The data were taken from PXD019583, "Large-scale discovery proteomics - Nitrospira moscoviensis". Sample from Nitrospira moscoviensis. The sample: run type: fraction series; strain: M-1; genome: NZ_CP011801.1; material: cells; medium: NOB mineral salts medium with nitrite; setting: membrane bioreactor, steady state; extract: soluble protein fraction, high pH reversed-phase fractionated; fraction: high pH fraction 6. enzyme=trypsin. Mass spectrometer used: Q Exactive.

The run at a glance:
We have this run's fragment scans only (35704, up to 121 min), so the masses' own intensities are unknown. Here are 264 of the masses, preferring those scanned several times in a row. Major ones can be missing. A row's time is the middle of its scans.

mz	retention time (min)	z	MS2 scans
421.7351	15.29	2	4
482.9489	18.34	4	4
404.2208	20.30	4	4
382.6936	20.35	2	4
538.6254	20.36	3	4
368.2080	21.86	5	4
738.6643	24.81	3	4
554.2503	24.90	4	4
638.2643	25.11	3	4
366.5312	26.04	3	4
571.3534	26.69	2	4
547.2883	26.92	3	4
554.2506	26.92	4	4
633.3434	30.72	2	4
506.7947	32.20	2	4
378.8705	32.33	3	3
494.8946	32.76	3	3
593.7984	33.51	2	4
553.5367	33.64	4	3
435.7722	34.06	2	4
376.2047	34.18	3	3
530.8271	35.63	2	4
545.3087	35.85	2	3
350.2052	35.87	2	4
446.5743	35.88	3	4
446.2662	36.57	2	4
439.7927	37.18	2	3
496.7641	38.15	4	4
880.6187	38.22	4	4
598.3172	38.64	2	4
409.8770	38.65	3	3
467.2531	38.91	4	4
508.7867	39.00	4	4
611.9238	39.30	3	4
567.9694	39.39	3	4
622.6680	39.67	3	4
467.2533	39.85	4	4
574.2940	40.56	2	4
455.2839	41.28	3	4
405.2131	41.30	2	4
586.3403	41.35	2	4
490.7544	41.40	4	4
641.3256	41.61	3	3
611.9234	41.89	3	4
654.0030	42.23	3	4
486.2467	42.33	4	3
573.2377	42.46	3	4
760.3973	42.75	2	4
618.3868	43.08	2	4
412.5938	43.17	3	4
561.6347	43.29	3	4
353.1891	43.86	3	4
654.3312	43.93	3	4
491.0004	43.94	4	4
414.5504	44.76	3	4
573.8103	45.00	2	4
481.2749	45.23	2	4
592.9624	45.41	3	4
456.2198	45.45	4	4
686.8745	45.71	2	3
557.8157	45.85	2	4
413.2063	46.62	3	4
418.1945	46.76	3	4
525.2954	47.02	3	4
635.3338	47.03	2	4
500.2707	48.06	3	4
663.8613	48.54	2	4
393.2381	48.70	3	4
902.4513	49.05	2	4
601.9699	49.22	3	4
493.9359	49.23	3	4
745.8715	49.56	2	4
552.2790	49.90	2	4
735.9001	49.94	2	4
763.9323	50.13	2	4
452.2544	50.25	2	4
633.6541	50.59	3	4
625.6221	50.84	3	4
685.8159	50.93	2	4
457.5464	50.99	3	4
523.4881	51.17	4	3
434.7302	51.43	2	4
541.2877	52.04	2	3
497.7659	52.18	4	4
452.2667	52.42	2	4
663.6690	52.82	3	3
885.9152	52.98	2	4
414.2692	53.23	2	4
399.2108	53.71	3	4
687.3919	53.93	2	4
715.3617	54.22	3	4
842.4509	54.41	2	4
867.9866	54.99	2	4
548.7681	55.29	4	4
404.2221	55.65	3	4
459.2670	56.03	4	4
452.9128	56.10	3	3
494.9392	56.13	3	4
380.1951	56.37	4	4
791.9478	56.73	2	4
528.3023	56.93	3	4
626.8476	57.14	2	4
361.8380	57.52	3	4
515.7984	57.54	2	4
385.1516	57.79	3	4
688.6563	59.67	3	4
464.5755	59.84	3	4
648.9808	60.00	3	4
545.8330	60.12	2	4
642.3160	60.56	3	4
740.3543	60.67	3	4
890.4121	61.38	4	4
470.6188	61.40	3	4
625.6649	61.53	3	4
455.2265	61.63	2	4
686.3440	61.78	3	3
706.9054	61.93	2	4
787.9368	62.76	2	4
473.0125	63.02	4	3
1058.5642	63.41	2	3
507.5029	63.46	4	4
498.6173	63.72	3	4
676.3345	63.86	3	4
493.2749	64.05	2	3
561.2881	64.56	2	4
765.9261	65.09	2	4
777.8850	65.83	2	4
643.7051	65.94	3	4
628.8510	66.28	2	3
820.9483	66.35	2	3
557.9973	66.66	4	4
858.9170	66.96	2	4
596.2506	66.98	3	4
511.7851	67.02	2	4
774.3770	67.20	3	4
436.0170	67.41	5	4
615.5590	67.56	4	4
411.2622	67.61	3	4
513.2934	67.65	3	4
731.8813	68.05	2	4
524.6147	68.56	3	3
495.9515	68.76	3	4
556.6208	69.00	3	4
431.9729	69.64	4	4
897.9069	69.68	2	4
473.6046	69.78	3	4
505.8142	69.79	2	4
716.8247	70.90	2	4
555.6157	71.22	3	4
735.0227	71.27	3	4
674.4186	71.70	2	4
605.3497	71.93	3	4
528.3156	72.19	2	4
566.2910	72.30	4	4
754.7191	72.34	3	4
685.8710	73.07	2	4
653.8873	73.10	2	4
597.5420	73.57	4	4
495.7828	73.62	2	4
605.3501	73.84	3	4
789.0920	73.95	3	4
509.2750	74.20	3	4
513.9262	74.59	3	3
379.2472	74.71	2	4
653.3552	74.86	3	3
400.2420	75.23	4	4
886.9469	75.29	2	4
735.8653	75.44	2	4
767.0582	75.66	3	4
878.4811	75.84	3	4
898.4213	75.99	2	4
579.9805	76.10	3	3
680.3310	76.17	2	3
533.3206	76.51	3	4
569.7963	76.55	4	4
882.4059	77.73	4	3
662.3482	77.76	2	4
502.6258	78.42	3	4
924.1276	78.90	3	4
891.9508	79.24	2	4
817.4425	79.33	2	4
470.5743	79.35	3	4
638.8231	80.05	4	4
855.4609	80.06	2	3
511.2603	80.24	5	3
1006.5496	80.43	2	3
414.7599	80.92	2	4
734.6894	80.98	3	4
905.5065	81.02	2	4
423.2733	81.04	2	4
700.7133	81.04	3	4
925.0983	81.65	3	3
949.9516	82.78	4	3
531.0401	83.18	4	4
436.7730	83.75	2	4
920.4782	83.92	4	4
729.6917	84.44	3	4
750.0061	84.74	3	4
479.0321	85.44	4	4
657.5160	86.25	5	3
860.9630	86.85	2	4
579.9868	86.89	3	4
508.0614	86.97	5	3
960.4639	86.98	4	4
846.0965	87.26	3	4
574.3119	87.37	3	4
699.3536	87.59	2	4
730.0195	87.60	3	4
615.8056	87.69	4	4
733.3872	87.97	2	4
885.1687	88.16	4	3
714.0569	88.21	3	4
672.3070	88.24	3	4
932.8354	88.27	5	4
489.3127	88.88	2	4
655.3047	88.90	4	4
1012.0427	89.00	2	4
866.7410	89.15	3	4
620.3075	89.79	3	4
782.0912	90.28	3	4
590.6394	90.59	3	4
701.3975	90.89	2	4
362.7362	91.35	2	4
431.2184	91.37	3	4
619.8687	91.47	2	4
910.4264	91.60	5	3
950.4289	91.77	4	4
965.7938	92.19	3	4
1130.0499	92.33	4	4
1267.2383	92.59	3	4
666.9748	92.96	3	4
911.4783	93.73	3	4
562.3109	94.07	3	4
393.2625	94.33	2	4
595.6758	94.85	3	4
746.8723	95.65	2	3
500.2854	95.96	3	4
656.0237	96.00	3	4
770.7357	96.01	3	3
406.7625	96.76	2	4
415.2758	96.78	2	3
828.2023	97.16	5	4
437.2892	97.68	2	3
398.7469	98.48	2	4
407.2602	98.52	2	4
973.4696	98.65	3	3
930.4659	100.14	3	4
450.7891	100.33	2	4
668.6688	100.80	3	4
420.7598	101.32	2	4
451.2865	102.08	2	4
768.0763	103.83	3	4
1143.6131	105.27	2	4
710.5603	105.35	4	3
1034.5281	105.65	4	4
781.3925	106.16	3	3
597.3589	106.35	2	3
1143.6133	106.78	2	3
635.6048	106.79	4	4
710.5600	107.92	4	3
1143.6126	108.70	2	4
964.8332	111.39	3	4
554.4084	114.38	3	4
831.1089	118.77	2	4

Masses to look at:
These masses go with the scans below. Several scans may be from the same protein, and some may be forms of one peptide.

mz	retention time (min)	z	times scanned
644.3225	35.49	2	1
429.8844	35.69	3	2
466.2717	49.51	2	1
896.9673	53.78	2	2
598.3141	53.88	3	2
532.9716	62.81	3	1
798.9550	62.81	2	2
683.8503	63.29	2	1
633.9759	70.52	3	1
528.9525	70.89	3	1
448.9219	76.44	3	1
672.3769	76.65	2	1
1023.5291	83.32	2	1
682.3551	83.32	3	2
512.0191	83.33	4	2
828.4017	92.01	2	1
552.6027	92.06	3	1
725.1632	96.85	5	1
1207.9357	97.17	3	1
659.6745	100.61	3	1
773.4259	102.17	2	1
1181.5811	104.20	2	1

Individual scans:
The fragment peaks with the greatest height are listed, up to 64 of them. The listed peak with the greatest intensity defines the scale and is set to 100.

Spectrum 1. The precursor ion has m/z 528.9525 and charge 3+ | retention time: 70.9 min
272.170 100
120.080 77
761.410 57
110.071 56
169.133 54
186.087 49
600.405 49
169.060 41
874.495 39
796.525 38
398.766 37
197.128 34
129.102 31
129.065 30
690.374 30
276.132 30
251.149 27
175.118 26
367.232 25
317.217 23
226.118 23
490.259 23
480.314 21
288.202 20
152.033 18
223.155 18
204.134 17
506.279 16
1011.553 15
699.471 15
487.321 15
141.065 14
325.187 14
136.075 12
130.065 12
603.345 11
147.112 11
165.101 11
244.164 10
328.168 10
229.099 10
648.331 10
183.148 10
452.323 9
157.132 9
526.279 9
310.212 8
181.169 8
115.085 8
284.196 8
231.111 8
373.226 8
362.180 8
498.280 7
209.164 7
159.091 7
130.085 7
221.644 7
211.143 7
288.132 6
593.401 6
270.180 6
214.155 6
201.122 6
Peak annotations: 288.202 y2+; 490.259 y4+; 603.345 y5+; 690.374 y6+; 761.410 y7+; 874.495 y8+; 1011.553 y9+; 506.279 y9++; 186.087 b2+; 169.060 b2-NH3+; 110.071 immonium H; 120.080 immonium F
Best hit: GQFQLHLASLSDRI, probability 0.99
Protein: Putative Nudix hydrolase, MutT family (NITMOv2_2319, A0A0K2GCZ2)
Probably co-isolated: AGMPVLGILGK, charge 2, m/z 528.32; its peaks: 129.065 b2+; 147.112 y1+; 204.134 y2+; 317.217 y3+; 487.321 y5+; 600.405 y6+; 699.471 y7+; 796.525 y8+

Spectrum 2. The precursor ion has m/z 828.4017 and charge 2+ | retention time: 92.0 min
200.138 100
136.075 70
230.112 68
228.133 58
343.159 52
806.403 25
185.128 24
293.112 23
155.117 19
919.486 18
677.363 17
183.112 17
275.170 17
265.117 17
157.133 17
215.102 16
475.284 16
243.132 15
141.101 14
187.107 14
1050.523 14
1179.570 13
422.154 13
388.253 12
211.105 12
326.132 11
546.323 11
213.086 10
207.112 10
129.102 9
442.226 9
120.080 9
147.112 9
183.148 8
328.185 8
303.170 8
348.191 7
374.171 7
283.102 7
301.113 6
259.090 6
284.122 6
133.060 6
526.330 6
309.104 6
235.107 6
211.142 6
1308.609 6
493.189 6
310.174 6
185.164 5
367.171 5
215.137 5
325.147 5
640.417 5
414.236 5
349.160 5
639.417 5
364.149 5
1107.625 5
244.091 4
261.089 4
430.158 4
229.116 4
Peak annotations: 147.112 y1+; 275.170 y3+; 388.253 y4+; 475.284 y5+; 546.323 y6+; 677.363 y7+; 806.403 y8+; 919.486 y9+; 1050.523 y10+; 1179.570 y11+; 1308.609 y12+; 185.128 b2+; 348.191 b3+; 129.102 y1-H2O+; 200.138 y2-H2O+; 157.133 a2+; 364.149 int(AYE); 374.171 int(EML); 422.154 int(YEE); 493.189 int(AYEE); 136.075 immonium Y
Best hit: IAYEEMLEMASLGAK, probability 0.99
Protein: Aspartokinase (lysC, A0A0K2GIY5)

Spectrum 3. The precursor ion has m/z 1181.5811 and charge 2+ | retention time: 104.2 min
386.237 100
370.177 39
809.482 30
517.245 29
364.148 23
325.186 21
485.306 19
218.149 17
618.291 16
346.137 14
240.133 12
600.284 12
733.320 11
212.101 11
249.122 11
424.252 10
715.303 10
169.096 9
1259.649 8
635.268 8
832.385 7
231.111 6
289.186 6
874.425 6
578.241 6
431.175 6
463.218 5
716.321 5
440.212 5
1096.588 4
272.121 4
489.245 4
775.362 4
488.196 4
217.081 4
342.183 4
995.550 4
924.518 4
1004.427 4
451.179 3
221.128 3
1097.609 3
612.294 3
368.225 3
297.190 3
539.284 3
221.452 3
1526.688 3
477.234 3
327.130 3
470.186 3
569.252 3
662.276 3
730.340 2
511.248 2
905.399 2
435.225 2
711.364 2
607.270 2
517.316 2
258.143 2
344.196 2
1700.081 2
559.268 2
Peak annotations: 218.149 y2+; 289.186 y3+; 386.237 y4+; 485.306 y5+; 809.482 y8+; 924.518 y9+; 995.550 y10+; 1096.588 y11+; 1259.649 y12+; 370.177 b3+; 517.245 b4+; 618.291 b5+; 733.320 b6+; 832.385 b7+; 1004.427 b9+; 368.225 y4-H2O+; 600.284 b5-H2O+; 715.303 b6-H2O+; 342.183 a3+; 169.096 int(PA); 212.101 int(PN); 217.081 int(TD); 221.128 int(FT-CO); 231.111 int(FT-H2O); 240.133 int(PAA); 249.122 int(FT); 272.121 int(VDG); 325.186 int(PNI); 327.130 int(DPN); 346.137 int(FTD-H2O); 364.148 int(FTD); 424.252 int(PNIV); 431.175 int(TDVD); 435.225 int(VYTA); 440.212 int(DPNI); 451.179 int(YTAD); 463.218 int(FTDV); 477.234 int(IFTD)
Best hit: C(pyrocam)IIFTDVDGVYTADPNIVPAAK, probability 0.70
Protein: Aspartokinase (lysC, A0A0K2GIY5), if the peptide is right

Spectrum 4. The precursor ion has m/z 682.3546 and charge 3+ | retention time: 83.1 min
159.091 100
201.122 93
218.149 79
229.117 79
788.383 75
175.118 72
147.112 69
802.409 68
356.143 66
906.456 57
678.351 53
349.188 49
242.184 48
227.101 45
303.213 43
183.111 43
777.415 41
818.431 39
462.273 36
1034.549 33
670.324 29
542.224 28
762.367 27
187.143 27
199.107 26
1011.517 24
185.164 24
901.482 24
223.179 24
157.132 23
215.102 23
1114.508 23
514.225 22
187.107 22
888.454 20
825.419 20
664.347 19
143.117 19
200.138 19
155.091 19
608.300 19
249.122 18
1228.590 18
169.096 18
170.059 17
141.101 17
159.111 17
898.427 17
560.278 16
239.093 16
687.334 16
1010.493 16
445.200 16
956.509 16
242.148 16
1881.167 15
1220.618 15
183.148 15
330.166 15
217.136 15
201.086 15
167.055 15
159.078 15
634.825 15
Peak annotations: 147.112 y1+; 218.149 y2+; 349.188 y3+; 462.273 y4+; 678.351 y6+; 777.415 y7+; 906.456 y8+; 1034.549 y9+; 1220.618 y10+; 788.383 y13++; 229.117 b2+; 1011.517 b8+; 634.825 b10++; 200.138 y2-H2O+; 560.278 y5-NH3+; 888.454 y8-H2O+; 201.122 a2+; 199.107 int(PE-CO); 227.101 int(PE); 242.184 int(LK); 330.166 int(EVT); 356.143 int(PEE); 542.224 int(PEEW); 159.091 immonium W
Best hit: LDLKPEEWKEVTDLMAK, probability 0.99
Protein: Uncharacterized protein (NITMOv2_0040, A0A0K2G6L0)

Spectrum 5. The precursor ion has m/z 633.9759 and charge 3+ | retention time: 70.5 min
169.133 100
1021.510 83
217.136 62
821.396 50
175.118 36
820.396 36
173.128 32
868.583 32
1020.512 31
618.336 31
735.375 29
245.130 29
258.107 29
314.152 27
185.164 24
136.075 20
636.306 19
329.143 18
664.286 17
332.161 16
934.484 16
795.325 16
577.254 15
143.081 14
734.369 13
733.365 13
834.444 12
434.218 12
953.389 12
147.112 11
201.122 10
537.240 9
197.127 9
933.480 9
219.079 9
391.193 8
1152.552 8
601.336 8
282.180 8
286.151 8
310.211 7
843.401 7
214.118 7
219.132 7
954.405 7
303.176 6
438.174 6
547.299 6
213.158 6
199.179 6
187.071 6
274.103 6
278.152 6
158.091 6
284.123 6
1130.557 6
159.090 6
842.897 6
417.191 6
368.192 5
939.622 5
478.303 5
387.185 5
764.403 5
Peak annotations: 175.118 y1+; 391.193 y3+; 577.254 y5+; 664.286 y6+; 795.325 y7+; 953.389 y9+; 438.174 b4+; 537.240 b5+; 636.306 b6+; 735.375 b7+; 368.192 b7++; 834.444 b8+; 158.091 y1-NH3+
Best hit: DGHQVVVVLSAMSGETDR, probability 0.99
Protein: Aspartokinase (lysC, A0A0K2GIY5)
Probably co-isolated: LMSISDALMQR, charge 2, m/z 632.82; its peaks: 245.130 b2+; 303.176 y2+; 332.161 b3+; 434.218 y3+; 547.299 y4+; 618.336 y5+; 733.365 y6+; 820.396 y7+; 933.480 y8+; 1020.512 y9+

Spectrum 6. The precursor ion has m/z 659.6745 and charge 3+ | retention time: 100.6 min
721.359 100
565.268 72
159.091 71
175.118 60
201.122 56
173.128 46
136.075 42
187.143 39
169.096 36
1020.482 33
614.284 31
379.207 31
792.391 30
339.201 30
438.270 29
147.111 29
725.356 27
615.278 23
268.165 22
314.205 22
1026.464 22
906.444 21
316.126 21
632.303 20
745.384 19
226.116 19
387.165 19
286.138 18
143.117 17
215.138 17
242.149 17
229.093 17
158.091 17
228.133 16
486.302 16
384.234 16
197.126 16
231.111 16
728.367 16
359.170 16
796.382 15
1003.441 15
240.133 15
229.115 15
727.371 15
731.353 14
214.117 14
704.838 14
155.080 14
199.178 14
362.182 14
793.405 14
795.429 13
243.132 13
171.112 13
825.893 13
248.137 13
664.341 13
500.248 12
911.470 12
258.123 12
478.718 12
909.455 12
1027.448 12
Peak annotations: 175.118 y1+; 379.207 y3+; 565.268 y5+; 664.341 y6+; 721.359 y7+; 792.391 y8+; 906.444 y9+; 1020.482 y10+; 632.303 b6+; 745.384 b7+; 158.091 y1-NH3+; 362.182 y3-NH3+; 1003.441 y10-NH3+; 258.123 b2-H2O+; 316.126 b3-NH3+; 387.165 b4-NH3+; 500.248 b5-NH3+; 614.284 b6-H2O+; 615.278 b6-NH3+; 727.371 b7-H2O+; 728.367 b7-NH3+; 248.137 a2+; 201.122 int(LD-CO); 214.117 int(VN); 228.133 int(AGV); 229.093 int(NN); 229.115 int(LD); 242.149 int(GAL); 286.138 int(VGE)
Best hit: QFGALDILVNNAGVGEFGR, probability 0.99
Protein: 3-oxoacyl-[acyl-carrier-protein] reductase FabG (fabG, A0A0K2G7G5)

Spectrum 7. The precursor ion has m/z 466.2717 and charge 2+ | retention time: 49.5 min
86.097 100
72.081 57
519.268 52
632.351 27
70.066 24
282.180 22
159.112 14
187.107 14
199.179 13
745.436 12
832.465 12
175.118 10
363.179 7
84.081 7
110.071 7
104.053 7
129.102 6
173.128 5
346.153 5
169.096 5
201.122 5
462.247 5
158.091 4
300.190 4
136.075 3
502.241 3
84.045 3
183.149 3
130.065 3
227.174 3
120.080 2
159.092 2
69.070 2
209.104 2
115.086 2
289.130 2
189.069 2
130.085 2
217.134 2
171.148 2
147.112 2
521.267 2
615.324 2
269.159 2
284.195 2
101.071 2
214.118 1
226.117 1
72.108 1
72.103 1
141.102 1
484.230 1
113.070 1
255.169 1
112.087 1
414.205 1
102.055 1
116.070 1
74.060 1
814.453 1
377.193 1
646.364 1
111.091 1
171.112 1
Peak annotations: 175.118 y1+; 363.179 y3+; 462.247 y4+; 519.268 y5+; 632.351 y6+; 745.436 y7+; 832.465 y8+; 187.107 b2+; 300.190 b3+; 158.091 y1-NH3+; 289.130 y2-NH3+; 346.153 y3-NH3+; 502.241 y5-NH3+; 615.324 y6-NH3+; 814.453 y8-H2O+; 169.096 b2-H2O+; 282.180 b3-H2O+; 159.112 a2+; 171.112 int(IG); 173.128 int(SL-CO); 189.069 int(GM); 199.179 int(LI-CO); 201.122 int(SL); 214.118 int(GVG); 227.174 int(LI); 284.195 int(LIG); 72.081 immonium V; 86.097 immonium L/I; 104.053 immonium M; 112.087 immonium R-NH3
Best hit: VSLIGVGMR, probability 0.99
Protein: Aspartokinase (lysC, A0A0K2GIY5)

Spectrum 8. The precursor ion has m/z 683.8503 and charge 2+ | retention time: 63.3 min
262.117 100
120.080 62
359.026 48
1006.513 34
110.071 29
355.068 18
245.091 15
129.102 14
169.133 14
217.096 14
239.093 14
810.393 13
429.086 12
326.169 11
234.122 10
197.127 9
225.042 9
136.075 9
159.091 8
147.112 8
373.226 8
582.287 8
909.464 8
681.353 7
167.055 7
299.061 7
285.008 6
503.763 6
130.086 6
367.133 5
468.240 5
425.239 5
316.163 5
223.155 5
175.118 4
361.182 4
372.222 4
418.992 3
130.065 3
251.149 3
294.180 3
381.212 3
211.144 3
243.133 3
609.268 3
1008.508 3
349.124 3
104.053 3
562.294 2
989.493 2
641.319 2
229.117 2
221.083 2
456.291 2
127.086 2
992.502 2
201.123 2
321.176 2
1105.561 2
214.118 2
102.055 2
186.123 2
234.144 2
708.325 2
Peak annotations: 147.112 y1+; 294.180 y2+; 381.212 y3+; 468.240 y4+; 582.287 y5+; 681.353 y6+; 810.393 y7+; 909.464 y8+; 1006.513 y9+; 503.763 y9++; 262.117 b2+; 361.182 b3+; 129.102 y1-H2O+; 130.086 y1-NH3+; 989.493 y9-NH3+; 245.091 b2-NH3+; 234.122 a2+; 169.133 int(VP-CO); 186.123 int(NV-CO); 197.127 int(VP); 201.123 int(VE-CO); 214.118 int(NV); 229.117 int(VE); 326.169 int(PVE); 425.239 int(VPVE); 102.055 immonium E; 120.080 immonium F
Best hit: FNVPVEVNSSFK, probability 0.99
Protein: Aspartokinase (lysC, A0A0K2GIY5)

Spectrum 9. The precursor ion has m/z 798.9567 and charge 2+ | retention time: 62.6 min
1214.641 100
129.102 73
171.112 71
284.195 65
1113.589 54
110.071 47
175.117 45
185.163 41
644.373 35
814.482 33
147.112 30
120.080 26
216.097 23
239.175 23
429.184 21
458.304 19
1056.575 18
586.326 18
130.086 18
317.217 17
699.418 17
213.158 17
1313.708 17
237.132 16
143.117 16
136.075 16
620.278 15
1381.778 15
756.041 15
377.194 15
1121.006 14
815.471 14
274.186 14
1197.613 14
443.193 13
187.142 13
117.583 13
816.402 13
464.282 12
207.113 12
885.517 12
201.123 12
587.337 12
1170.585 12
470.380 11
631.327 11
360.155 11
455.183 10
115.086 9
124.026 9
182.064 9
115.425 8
Peak annotations: 175.117 y1+; 274.186 y2+; 458.304 y4+; 644.373 y6+; 814.482 y8+; 885.517 y9+; 1056.575 y11+; 1113.589 y12+; 1214.641 y13+; 1313.708 y14+; 171.112 b2+; 284.195 b3+; 1197.613 y13-NH3+; 143.117 a2+; 185.163 int(LV-CO); 201.123 int(VT); 213.158 int(LV); 216.097 int(TGG)
Best hit: VALVTGGNAGIGEAIVR, probability 0.99
Protein: 3-oxoacyl-[acyl-carrier-protein] reductase FabG (fabG, A0A0K2G7G5)

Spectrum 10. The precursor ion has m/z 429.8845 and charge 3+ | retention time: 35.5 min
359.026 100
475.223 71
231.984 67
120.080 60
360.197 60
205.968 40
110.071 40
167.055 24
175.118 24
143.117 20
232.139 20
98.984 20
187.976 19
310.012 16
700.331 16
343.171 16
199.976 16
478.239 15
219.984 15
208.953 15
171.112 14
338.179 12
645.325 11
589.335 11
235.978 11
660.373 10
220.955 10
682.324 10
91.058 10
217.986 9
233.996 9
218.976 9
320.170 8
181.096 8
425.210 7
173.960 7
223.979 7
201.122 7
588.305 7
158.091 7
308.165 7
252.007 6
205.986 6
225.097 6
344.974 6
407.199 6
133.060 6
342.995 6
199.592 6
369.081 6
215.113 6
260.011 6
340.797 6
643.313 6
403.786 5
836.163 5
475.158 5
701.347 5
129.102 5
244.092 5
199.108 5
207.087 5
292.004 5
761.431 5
Peak annotations: 175.118 y1+; 232.139 y2+; 360.197 y3+; 475.223 y4+; 588.305 y5+; 645.325 y6+; 201.122 b2+; 338.179 b3+; 425.210 b4+; 643.313 b6+; 700.331 b7+; 158.091 y1-NH3+; 215.113 y2-NH3+; 343.171 y3-NH3+; 320.170 b3-H2O+; 407.199 b4-H2O+; 478.239 b5-H2O+; 682.324 b7-H2O+; 143.117 int(GL-CO); 171.112 int(GL); 207.087 int(HS-H2O); 225.097 int(HS); 244.092 int(DQ); 110.071 immonium H; 120.080 immonium F
Best hit: SLHSAFGLDQGR, probability 0.99
Protein: Aspartokinase (lysC, A0A0K2GIY5)

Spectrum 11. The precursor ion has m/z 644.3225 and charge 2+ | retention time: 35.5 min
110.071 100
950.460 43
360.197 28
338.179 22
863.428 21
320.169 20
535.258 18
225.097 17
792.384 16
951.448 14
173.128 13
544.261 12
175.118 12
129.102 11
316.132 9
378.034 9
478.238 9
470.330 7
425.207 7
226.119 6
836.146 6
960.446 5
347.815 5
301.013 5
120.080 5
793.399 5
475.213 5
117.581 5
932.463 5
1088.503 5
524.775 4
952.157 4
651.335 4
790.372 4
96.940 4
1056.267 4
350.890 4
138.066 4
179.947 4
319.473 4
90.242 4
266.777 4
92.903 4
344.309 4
The same neutral mass as scan 10, in a different charge state and at about the same time. The peaks in common include scan 10's b3+, b4+, y1+, y3+ and y4+.
Peak annotations: 175.118 y1+; 360.197 y3+; 475.213 y4+; 792.384 y7+; 863.428 y8+; 950.460 y9+; 544.261 y10++; 338.179 b3+; 425.207 b4+; 932.463 y9-H2O+; 535.258 y10-H2O++; 320.169 b3-H2O+; 478.238 b5-H2O+; 173.128 a2+; 225.097 int(HS); 110.071 immonium H; 120.080 immonium F
Best hit: SLHSAFGLDQGR, probability 0.99
Protein: Aspartokinase (lysC, A0A0K2GIY5)

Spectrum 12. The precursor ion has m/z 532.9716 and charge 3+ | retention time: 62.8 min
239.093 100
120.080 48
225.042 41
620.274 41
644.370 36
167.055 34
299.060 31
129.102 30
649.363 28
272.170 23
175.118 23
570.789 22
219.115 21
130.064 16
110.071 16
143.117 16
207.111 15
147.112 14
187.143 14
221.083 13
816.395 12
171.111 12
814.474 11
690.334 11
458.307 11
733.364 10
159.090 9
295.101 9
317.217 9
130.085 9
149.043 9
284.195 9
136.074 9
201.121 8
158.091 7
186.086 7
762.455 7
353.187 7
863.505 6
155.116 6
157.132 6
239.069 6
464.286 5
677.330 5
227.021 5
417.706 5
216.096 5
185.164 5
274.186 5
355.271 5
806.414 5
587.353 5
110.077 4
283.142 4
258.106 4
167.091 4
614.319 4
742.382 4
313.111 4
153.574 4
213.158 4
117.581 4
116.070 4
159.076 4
Same neutral mass as scan 9, in a different charge state and at about the same time. Recurring here: that scan's b2+, b3+, y1+, y2+, y4+, y6+ and y8+.
Peak annotations: 175.118 y1+; 274.186 y2+; 458.307 y4+; 587.353 y5+; 644.370 y6+; 814.474 y8+; 171.111 b2+; 284.195 b3+; 158.091 y1-NH3+; 143.117 a2+
Best hit: VALVTGGNAGIGEAIVR, probability 0.99
Protein: 3-oxoacyl-[acyl-carrier-protein] reductase FabG (fabG, A0A0K2G7G5)
Probably co-isolated: AYRGGDITLGQFGLK, charge 3, m/z 532.62; its peaks: 147.112 y1+; 317.217 y3+; 464.286 y4+; 620.274 b6+; 649.363 y6+; 733.364 b7+

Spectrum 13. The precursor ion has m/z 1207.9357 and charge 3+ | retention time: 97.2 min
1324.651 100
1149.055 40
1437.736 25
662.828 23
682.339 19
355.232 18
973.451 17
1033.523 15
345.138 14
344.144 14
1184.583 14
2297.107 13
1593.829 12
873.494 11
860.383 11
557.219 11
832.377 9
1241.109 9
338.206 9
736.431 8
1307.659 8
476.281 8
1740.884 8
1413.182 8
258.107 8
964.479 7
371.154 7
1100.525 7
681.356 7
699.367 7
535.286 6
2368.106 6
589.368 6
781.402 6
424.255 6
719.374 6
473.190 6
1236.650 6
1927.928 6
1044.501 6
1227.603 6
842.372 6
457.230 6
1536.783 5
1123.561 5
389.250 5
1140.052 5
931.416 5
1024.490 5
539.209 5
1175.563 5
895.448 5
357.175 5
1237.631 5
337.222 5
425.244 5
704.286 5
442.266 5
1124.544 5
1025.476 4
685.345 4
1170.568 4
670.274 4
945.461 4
Peak annotations: 389.250 y3+; 476.281 y4+; 589.368 y5+; 736.431 y6+; 873.494 y7+; 1033.523 y8+; 1170.568 y9+; 1227.603 y10+; 1324.651 y11+; 662.828 y11++; 1437.736 y12+; 719.374 y12++; 1536.783 y13+; 1593.829 y14+; 1740.884 y15+; 1100.525 y20++; 2297.107 y21+; 1149.055 y21++; 2368.106 y22+; 1184.583 y22++; 1241.109 y23++; 355.232 b3+; 442.266 b4+; 699.367 b6+; 1140.052 y21-H2O++; 1175.563 y22-H2O++; 337.222 b3-H2O+; 338.206 b3-NH3+; 424.255 b4-H2O+; 425.244 b4-NH3+; 681.356 b6-H2O+; 682.339 b6-NH3+; 781.402 b7-NH3+; 895.448 b8-H2O+; 1024.490 b9-H2O+; 1025.476 b9-NH3+; 1123.561 b10-H2O+; 1124.544 b10-NH3+; 1236.650 b11-H2O+; 1237.631 b11-NH3+; 1307.659 b12-H2O+; 258.107 int(QE); 344.144 int(EVD); 345.138 int(SQE); 357.175 int(QEV); 371.154 int(PGSE); 457.230 int(DEVI); 557.219 int(PGSEGE)
Best hit: QLLSQEVDEVIAPGSEGEFGVLPGHC(cam)HFLSTLR, probability 0.99
Protein: ATP synthase epsilon chain (atpC, A0A0K2G708)

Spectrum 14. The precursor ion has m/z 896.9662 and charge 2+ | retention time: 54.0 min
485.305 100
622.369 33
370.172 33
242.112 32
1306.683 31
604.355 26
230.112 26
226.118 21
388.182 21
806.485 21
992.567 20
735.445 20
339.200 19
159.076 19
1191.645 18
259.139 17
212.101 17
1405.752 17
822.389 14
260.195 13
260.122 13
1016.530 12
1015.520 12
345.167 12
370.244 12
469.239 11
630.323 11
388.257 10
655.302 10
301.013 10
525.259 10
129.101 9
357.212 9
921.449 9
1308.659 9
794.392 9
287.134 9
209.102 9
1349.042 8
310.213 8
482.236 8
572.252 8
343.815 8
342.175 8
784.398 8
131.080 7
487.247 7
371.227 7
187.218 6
Peak annotations: 260.195 y2+; 388.257 y3+; 485.305 y4+; 622.369 y5+; 735.445 y6+; 806.485 y7+; 992.567 y8+; 1191.645 y10+; 1306.683 y11+; 1405.752 y12+; 159.076 b2+; 260.122 b3+; 388.182 b4+; 487.247 b5+; 129.101 y1-H2O+; 370.244 y3-H2O+; 371.227 y3-NH3+; 242.112 b3-H2O+; 370.172 b4-H2O+; 469.239 b5-H2O+; 655.302 b7-H2O+; 131.080 a2+; 212.101 int(TQ-H2O); 226.118 int(PQ); 230.112 int(TQ); 287.134 int(GTQ); 339.200 int(PQL)
Best hit: TGTQVDAQWAIHPQLK, probability 0.99
Protein: Uncharacterized protein (NITMOv2_0040, A0A0K2G6L0)

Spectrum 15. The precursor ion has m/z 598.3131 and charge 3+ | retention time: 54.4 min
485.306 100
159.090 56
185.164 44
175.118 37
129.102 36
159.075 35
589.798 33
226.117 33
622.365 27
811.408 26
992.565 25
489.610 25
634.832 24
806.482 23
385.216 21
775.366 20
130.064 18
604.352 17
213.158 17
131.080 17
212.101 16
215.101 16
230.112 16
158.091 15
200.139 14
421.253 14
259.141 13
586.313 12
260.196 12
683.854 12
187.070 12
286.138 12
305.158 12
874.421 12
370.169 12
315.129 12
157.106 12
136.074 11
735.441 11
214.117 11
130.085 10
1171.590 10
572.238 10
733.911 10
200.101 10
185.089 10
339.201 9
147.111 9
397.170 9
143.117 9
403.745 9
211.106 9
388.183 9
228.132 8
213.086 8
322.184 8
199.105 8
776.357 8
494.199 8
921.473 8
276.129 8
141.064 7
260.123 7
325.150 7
Same neutral mass as scan 14, at another charge and at about the same time. Shared peaks include that scan's b3+, b4+, y2+, y4+, y5+, y6+, y7+ and y8+.
Peak annotations: 147.111 y1+; 260.196 y2+; 485.306 y4+; 622.365 y5+; 735.441 y6+; 806.482 y7+; 403.745 y7++; 992.565 y8+; 159.075 b2+; 260.123 b3+; 388.183 b4+; 129.102 y1-H2O+; 130.085 y1-NH3+; 141.064 b2-H2O+; 370.169 b4-H2O+; 131.080 a2+; 286.138 int(VDA); 315.129 int(DAQ); 322.184 int(AIH); 339.201 int(PQL); 159.090 immonium W
Best hit: TGTQVDAQWAIHPQLK, probability 0.99
Protein: Uncharacterized protein (NITMOv2_0040, A0A0K2G6L0)

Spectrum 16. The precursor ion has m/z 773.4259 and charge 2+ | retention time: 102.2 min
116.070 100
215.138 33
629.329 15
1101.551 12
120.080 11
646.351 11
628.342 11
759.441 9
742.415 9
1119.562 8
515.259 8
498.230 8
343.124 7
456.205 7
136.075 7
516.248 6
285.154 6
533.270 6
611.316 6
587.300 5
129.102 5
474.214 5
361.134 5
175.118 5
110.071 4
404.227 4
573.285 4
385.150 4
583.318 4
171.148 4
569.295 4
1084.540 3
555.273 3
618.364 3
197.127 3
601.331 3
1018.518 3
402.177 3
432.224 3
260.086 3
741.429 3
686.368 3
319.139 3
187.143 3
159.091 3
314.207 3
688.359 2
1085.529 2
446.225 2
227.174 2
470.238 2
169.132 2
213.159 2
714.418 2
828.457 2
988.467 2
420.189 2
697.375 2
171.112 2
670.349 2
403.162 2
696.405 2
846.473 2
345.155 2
Peak annotations: 116.070 y1+; 215.138 y2+; 314.207 y3+; 171.112 b2+; 285.154 b3+; 432.224 b4+; 533.270 b5+; 646.351 b6+; 759.441 b7+; 846.473 b8+; 1018.518 b10+; 1119.562 b11+; 197.127 y2-H2O+; 515.259 b5-H2O+; 516.248 b5-NH3+; 628.342 b6-H2O+; 629.329 b6-NH3+; 741.429 b7-H2O+; 742.415 b7-NH3+; 828.457 b8-H2O+; 1101.551 b11-H2O+; 404.227 a4+; 213.159 int(IV); 227.174 int(LI); 260.086 int(SGD); 319.139 int(GNF); 361.134 int(SGDT); 420.189 int(GNFT); 120.080 immonium F
Best hit: IGNFTLISGDTIVVP, probability 0.99
Protein: Uncharacterized protein (NITMOv2_3415, A0A0K2GGR2)

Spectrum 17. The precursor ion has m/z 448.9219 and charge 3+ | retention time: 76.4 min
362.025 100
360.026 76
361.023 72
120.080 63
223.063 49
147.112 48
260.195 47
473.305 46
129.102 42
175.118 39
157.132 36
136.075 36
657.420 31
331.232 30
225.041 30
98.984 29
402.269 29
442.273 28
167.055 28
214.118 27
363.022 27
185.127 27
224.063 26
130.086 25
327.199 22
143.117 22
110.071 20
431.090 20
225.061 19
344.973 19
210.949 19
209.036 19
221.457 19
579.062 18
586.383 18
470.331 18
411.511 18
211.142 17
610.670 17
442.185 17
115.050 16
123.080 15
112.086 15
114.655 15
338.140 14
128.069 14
Peak annotations: 147.112 y1+; 260.195 y2+; 331.232 y3+; 402.269 y4+; 473.305 y5+; 586.383 y6+; 657.420 y7+; 115.050 b2+; 129.102 y1-H2O+; 130.086 y1-NH3+; 214.118 int(AAA); 327.199 int(ALAA)
Best hit: GGSDLSAVALAAALK with an M+1 precursor, probability 0.99
Protein: Aspartokinase (lysC, A0A0K2GIY5)

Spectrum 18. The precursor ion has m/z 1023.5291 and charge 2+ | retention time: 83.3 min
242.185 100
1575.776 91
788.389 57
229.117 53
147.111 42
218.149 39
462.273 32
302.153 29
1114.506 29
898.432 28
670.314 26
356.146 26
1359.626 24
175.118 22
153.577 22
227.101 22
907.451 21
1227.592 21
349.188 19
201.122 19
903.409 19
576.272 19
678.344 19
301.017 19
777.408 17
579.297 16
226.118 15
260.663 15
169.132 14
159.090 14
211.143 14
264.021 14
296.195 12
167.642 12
Peak annotations: 147.111 y1+; 218.149 y2+; 349.188 y3+; 462.273 y4+; 678.344 y6+; 777.408 y7+; 1575.776 y13+; 788.389 y13++; 229.117 b2+; 201.122 a2+; 227.101 int(PE); 242.185 int(LK); 670.314 int(PEEWK); 159.090 immonium W
Best hit: LDLKPEEWKEVTDLMAK with an M+1 precursor, probability 0.99
Protein: Uncharacterized protein (NITMOv2_0040, A0A0K2G6L0)

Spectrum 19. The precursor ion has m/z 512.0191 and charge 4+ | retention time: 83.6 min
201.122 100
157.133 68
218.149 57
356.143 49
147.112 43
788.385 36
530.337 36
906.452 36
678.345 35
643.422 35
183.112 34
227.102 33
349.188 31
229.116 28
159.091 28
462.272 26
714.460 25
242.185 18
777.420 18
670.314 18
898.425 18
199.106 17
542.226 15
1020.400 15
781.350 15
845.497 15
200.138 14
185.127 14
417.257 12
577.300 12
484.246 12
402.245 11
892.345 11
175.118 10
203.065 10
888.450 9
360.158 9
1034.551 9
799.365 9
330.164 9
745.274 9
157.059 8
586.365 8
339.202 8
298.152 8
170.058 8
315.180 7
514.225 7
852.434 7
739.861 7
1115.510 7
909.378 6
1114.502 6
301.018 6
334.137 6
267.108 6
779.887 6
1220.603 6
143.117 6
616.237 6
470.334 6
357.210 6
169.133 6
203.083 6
Same neutral mass as scan 4, in a different charge state and at about the same time. The peaks in common include that scan's y2+, y3+, y4+, y6+, y7+, y8+, y9+ and y13++.
Peak annotations: 147.112 y1+; 218.149 y2+; 349.188 y3+; 462.272 y4+; 577.300 y5+; 678.345 y6+; 777.420 y7+; 906.452 y8+; 1034.551 y9+; 739.861 y12++; 788.385 y13++; 852.434 y14++; 229.116 b2+; 200.138 y2-H2O+; 888.450 y8-H2O+; 201.122 a2+; 199.106 int(PE-CO); 203.083 int(MA); 227.102 int(PE); 242.185 int(LK); 315.180 int(WK); 330.164 int(EVT); 356.143 int(PEE); 357.210 int(DLK); 360.158 int(DLM); 670.314 int(PEEWK); 159.091 immonium W
Best hit: LDLKPEEWKEVTDLMAK, probability 0.99
Protein: Uncharacterized protein (NITMOv2_0040, A0A0K2G6L0)

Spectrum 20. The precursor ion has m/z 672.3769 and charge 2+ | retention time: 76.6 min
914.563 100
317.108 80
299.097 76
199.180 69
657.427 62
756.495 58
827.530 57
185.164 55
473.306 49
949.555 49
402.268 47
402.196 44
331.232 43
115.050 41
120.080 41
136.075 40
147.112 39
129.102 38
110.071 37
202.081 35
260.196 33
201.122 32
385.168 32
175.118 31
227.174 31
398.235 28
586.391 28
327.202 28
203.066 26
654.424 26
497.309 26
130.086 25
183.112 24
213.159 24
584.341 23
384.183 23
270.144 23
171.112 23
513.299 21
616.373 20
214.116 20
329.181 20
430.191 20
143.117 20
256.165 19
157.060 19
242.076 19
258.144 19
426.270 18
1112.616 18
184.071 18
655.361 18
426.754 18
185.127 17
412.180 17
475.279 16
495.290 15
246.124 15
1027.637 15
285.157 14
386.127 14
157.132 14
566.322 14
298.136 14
Peak annotations: 147.112 y1+; 260.196 y2+; 331.232 y3+; 402.268 y4+; 473.306 y5+; 586.391 y6+; 657.427 y7+; 756.495 y8+; 827.530 y9+; 914.563 y10+; 1027.637 y11+; 115.050 b2+; 202.081 b3+; 317.108 b4+; 430.191 b5+; 129.102 y1-H2O+; 130.086 y1-NH3+; 184.071 b3-H2O+; 299.097 b4-H2O+; 412.180 b5-H2O+; 402.196 a5+; 143.117 int(AV-CO); 157.132 int(AL-CO); 171.112 int(AV); 183.112 int(LS-H2O); 185.127 int(AL); 201.122 int(LS); 203.066 int(SD); 214.116 int(AAA); 256.165 int(ALA); 258.144 int(SAV); 327.202 int(ALAA); 329.181 int(SAVA)
Best hit: GGSDLSAVALAAALK, probability 0.99
Protein: Aspartokinase (lysC, A0A0K2GIY5)

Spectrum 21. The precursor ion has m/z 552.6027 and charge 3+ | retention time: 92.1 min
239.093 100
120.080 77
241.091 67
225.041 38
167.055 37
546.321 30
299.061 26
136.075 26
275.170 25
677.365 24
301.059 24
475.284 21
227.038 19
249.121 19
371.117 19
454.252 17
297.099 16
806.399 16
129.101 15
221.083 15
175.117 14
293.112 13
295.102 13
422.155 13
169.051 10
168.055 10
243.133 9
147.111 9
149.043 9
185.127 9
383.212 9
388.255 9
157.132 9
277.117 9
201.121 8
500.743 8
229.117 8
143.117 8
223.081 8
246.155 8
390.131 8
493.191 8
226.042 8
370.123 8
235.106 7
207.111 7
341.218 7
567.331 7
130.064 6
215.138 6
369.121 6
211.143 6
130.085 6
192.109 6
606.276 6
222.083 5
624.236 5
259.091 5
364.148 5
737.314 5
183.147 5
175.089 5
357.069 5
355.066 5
Same neutral mass as scan 2, in a different charge state and at about the same time. The peaks in common include scan 2's b2+, y1+, y3+, y4+, y5+, y6+, y7+ and y8+.
Peak annotations: 147.111 y1+; 275.170 y3+; 388.255 y4+; 475.284 y5+; 546.321 y6+; 677.365 y7+; 806.399 y8+; 185.127 b2+; 606.276 b5+; 737.314 b6+; 129.101 y1-H2O+; 130.085 y1-NH3+; 201.121 y2-NH3+; 157.132 a2+; 364.148 int(AYE); 390.131 int(EEM); 422.155 int(YEE); 493.191 int(AYEE); 136.075 immonium Y
Best hit: IAYEEMLEMASLGAK, probability 0.99
Protein: Aspartokinase (lysC, A0A0K2GIY5)

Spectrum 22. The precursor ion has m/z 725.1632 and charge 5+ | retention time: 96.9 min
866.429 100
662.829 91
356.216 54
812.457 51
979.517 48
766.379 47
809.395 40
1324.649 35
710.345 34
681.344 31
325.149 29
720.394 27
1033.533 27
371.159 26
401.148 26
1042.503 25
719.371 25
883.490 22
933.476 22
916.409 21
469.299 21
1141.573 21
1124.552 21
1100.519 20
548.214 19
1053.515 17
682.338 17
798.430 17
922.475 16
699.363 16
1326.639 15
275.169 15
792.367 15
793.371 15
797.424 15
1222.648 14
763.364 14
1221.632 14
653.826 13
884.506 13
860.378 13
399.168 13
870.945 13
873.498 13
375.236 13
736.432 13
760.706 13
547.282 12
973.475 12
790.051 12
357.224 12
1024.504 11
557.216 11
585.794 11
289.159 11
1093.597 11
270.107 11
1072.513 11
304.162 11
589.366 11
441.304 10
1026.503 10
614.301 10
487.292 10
The same neutral mass as scan 13, in a different charge state and at about the same time. Recurring here: that scan's y5+, y6+, y7+, y8+, y11+, y11++, y12++ and y20++.
Peak annotations: 589.366 y5+; 736.432 y6+; 873.498 y7+; 1033.533 y8+; 585.794 y9++; 614.301 y10++; 1324.649 y11+; 662.829 y11++; 719.371 y12++; 797.424 y14++; 870.945 y15++; 1100.519 y20++; 766.379 y21+++; 790.051 y22+++; 699.363 b6+; 798.430 b7+; 1042.503 b9+; 1141.573 b10+; 653.826 y11-H2O++; 681.344 b6-H2O+; 682.338 b6-NH3+; 1024.504 b9-H2O+; 1124.552 b10-NH3+; 304.162 int(FGV); 557.216 int(PGSEGE)
Best hit: QLLSQEVDEVIAPGSEGEFGVLPGHC(cam)HFLSTLR, probability 0.98
Protein: ATP synthase epsilon chain (atpC, A0A0K2G708)

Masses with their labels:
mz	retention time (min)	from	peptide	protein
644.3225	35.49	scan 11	SLHSAFGLDQGR	lysC
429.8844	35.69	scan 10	SLHSAFGLDQGR	lysC
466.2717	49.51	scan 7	VSLIGVGMR	lysC
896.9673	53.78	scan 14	TGTQVDAQWAIHPQLK	Uncharacterized protein (A0A0K2G6L0)
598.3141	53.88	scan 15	TGTQVDAQWAIHPQLK	Uncharacterized protein (A0A0K2G6L0)
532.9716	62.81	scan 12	VALVTGGNAGIGEAIVR	fabG
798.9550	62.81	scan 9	VALVTGGNAGIGEAIVR	fabG
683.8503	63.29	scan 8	FNVPVEVNSSFK	lysC
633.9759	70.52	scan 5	DGHQVVVVLSAMSGETDR	lysC
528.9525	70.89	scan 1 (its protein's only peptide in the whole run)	GQFQLHLASLSDRI	Putative Nudix hydrolase, MutT family (A0A0K2GCZ2) (rests on one peptide)
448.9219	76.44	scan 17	GGSDLSAVALAAALK with an M+1 precursor	lysC
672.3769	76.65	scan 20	GGSDLSAVALAAALK	lysC
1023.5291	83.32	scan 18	LDLKPEEWKEVTDLMAK with an M+1 precursor	Uncharacterized protein (A0A0K2G6L0)
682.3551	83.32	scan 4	LDLKPEEWKEVTDLMAK	Uncharacterized protein (A0A0K2G6L0)
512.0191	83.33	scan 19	LDLKPEEWKEVTDLMAK	Uncharacterized protein (A0A0K2G6L0)
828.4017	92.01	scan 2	IAYEEMLEMASLGAK	lysC
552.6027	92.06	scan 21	IAYEEMLEMASLGAK	lysC
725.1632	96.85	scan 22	QLLSQEVDEVIAPGSEGEFGVLPGHC(cam)HFLSTLR	atpC
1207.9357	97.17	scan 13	QLLSQEVDEVIAPGSEGEFGVLPGHC(cam)HFLSTLR	atpC
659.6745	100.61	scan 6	QFGALDILVNNAGVGEFGR	fabG
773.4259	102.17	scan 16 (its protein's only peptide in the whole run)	IGNFTLISGDTIVVP	Uncharacterized protein (A0A0K2GGR2) (rests on one peptide)
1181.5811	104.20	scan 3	C(pyrocam)IIFTDVDGVYTADPNIVPAAK (uncertain)	lysC, if the peptide is right

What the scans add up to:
- Scans 2, 5, 7, 8, 10, 11, 17, 20 and 21: 6 peptides of Aspartokinase (lysC, A0A0K2GIY5). These scans cover residues 32-49, 151-165, 195-209, 222-233, 342-350 and 395-406 of its 406 residues. Scan 3 may belong here too.
- Scans 4, 14, 15, 18 and 19: 2 peptides of Uncharacterized protein (NITMOv2_0040, A0A0K2G6L0). These scans cover residues 38-70 of its 94 residues.
- Scans 6, 9 and 12: 2 peptides of 3-oxoacyl-[acyl-carrier-protein] reductase FabG (fabG, A0A0K2G7G5). These scans cover residues 8-24 and 80-98 of its 251 residues.